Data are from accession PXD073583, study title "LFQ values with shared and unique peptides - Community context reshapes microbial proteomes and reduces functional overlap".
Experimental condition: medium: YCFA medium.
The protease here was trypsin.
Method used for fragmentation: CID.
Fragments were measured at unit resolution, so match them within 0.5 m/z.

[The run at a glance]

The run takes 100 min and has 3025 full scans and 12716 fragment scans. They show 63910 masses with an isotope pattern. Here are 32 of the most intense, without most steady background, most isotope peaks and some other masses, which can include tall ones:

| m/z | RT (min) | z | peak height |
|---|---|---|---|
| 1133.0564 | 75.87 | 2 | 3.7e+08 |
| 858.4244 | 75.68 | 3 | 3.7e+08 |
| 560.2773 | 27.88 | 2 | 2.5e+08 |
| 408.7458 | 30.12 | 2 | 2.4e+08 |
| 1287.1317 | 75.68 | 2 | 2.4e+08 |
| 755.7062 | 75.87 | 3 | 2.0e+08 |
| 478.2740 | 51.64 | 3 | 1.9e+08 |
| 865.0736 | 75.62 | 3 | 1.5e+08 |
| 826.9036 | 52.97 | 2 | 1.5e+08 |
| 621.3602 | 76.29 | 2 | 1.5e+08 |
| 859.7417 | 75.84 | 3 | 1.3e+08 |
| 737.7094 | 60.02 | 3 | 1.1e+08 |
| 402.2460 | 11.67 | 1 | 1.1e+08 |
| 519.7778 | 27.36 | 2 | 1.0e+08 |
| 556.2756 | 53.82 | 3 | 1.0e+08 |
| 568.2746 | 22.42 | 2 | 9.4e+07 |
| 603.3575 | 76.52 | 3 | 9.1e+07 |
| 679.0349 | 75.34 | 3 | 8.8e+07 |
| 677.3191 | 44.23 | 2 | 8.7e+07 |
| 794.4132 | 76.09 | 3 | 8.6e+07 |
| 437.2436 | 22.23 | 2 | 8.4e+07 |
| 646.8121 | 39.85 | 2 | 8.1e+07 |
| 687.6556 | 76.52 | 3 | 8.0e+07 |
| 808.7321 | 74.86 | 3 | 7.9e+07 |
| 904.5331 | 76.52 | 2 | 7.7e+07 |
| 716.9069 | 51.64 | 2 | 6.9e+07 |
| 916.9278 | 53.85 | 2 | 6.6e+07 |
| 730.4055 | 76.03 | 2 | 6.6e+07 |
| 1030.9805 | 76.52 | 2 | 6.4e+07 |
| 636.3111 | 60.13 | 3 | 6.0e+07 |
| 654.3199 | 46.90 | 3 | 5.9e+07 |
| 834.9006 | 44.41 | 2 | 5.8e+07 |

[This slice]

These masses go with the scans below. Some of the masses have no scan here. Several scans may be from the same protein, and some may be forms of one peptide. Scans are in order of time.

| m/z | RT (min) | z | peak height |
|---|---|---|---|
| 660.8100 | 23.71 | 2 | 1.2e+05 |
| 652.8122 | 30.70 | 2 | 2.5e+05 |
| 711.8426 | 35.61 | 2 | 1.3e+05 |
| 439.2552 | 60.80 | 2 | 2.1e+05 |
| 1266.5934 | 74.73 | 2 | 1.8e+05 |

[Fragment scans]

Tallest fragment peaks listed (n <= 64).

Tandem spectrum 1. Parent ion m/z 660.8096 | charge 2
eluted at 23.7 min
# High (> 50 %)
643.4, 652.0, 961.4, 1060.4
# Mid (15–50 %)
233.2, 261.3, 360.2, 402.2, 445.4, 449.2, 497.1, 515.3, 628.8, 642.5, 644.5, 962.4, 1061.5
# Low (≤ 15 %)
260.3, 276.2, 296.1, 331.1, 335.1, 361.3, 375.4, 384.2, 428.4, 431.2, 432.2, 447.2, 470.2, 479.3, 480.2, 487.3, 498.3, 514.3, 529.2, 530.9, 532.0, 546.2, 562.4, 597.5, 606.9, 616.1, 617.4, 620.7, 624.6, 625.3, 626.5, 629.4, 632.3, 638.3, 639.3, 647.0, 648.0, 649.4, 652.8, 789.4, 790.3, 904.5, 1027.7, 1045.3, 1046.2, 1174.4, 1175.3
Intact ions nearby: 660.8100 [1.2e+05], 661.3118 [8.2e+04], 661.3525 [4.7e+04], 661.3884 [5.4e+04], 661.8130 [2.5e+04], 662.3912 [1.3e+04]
Peptide: M[Oxidation]IVGDENGNVEK
Conf.: 99%
Protein: inorganic diphosphatase (SAMN02745229_00375, A0A1M5SRM7, Butyrivibrio fibrisolvens)
Peak labels: a2 = 233.2, b2 = 261.3, y2 = 276.2, b3 = 360.2, b3 isotope = 361.3, y3 = 375.4, b5-H2O = 514.3, y5-NH3 = 529.2, y10++ = 530.9, y5 = 546.2, b6-H2O or y6-NH3 = 643.4, p-H2O++ = 652.0, y7 = 789.4, y7 isotope = 790.3, y8 = 904.5, y9 = 961.4, y9 isotope = 962.4, b10 = 1045.3, b10 isotope = 1046.2, y10 = 1060.4, y10 isotope = 1061.5, b11 = 1174.4

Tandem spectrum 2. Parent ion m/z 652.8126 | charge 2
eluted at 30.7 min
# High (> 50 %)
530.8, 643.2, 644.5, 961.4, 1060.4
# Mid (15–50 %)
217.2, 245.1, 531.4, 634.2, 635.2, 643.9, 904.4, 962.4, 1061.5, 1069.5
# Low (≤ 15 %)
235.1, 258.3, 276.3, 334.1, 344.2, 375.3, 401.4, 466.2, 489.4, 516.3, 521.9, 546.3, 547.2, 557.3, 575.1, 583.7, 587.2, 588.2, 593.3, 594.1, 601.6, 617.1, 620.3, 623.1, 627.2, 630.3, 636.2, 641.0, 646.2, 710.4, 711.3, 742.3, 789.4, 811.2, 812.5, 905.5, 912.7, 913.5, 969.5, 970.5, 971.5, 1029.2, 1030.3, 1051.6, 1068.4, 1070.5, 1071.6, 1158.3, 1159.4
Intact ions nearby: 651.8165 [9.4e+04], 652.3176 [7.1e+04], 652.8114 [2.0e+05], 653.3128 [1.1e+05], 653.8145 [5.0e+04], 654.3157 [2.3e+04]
Compared with scan 1, this peptide measures about 15.99 Da lighter. Shared peaks include scan 1's y2, y3, y5, y7, y8, y9, y10 and y10++. Moved by the same mass: that scan's b2 to 245.1, b3 to 344.2.
Peptide: MIVGDENGNVEK
Conf.: 99%
Protein: inorganic diphosphatase (SAMN02745229_00375, A0A1M5SRM7, Butyrivibrio fibrisolvens)
Peak labels: a2 = 217.2, b2 = 245.1, y2 = 276.3, b3 = 344.2, y3 = 375.3, y4 = 489.4, b5 = 516.3, y10++ = 530.8, y5 = 546.3, b6-H2O = 627.2, p-H2O++ = 643.9, b7-NH3 = 742.3, y7 = 789.4, y8 = 904.4, y8 isotope = 905.5, y9 = 961.4, y9 isotope = 962.4, y10 = 1060.4, y10 isotope = 1061.5

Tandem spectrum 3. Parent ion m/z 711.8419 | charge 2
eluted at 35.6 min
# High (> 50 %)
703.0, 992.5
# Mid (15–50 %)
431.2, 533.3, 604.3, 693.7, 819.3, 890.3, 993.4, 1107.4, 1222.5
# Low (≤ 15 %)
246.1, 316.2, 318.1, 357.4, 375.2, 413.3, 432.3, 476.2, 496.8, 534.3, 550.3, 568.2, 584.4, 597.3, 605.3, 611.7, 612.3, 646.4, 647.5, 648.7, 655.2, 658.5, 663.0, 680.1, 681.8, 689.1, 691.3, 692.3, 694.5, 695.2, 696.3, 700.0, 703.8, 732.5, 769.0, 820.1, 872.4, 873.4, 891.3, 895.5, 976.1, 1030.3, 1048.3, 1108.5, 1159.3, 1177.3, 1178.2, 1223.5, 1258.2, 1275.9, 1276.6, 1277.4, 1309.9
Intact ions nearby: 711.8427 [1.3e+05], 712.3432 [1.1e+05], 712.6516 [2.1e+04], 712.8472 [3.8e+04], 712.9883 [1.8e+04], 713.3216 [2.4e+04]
Peptide: LSDDPYQAGTEVK
Conf.: 99%
Protein: Pyrophosphate--fructose 6-phosphate 1-phosphotransferase (pfp, A0A1M5YL93, Butyrivibrio fibrisolvens)
Peak labels: y2 = 246.1, b3 = 316.2, y3 = 375.2, b4-H2O = 413.3, b4 = 431.2, b4 isotope = 432.3, y4 = 476.2, y9++ = 496.8, y5 = 533.3, y5 isotope = 534.3, y6 = 604.3, y6 isotope = 605.3, y11++ = 611.7, y12++ = 655.2, b6 = 691.3, b6 isotope = 692.3, p-H2O++ = 703.0, y7 = 732.5, b7 = 819.3, b8-H2O = 872.4, b8 = 890.3, b8 isotope = 891.3, y8 = 895.5, y9 = 992.5, y9 isotope = 993.4, b10 = 1048.3, y10 = 1107.4, y10 isotope = 1108.5, b11 = 1177.3, b11 isotope = 1178.2, y11 = 1222.5, y11 isotope = 1223.5, b12 = 1276.6, b12 isotope = 1277.4

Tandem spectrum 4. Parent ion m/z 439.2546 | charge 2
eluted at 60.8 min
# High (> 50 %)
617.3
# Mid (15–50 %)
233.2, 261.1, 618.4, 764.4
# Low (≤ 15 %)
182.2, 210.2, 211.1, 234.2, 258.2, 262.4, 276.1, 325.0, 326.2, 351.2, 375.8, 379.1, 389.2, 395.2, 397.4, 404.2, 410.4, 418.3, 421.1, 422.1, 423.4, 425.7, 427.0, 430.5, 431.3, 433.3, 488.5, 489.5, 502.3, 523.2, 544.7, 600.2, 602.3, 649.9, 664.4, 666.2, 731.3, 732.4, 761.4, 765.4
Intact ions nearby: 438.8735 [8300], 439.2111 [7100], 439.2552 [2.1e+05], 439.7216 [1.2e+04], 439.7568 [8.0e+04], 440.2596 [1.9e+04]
Peptide: IFDILEK
Conf.: 95%
Protein: Pyrophosphate--fructose 6-phosphate 1-phosphotransferase (pfp, A0A1M5YL93, Butyrivibrio fibrisolvens)
Peak labels: a2 = 233.2, b2 = 261.1, y2 = 276.1, y3 = 389.2, p-H2O++ = 430.5, y4 = 502.3, y5 = 617.3, y5 isotope = 618.4, b6 = 731.3, b6 isotope = 732.4, y6 = 764.4, y6 isotope = 765.4

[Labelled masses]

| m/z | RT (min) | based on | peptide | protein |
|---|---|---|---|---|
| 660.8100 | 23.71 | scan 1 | M[Oxidation]IVGDENGNVEK | inorganic diphosphatase (A0A1M5SRM7) |
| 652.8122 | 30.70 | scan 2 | MIVGDENGNVEK | inorganic diphosphatase (A0A1M5SRM7) |
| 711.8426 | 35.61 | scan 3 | LSDDPYQAGTEVK | pfp |
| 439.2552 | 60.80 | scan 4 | IFDILEK | pfp |
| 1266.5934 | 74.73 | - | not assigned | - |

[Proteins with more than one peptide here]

- Scans 3 and 4: 2 peptides of Pyrophosphate--fructose 6-phosphate 1-phosphotransferase (pfp, A0A1M5YL93, Butyrivibrio fibrisolvens). These scans cover residues 99-105 and 346-358 of its 419 residues.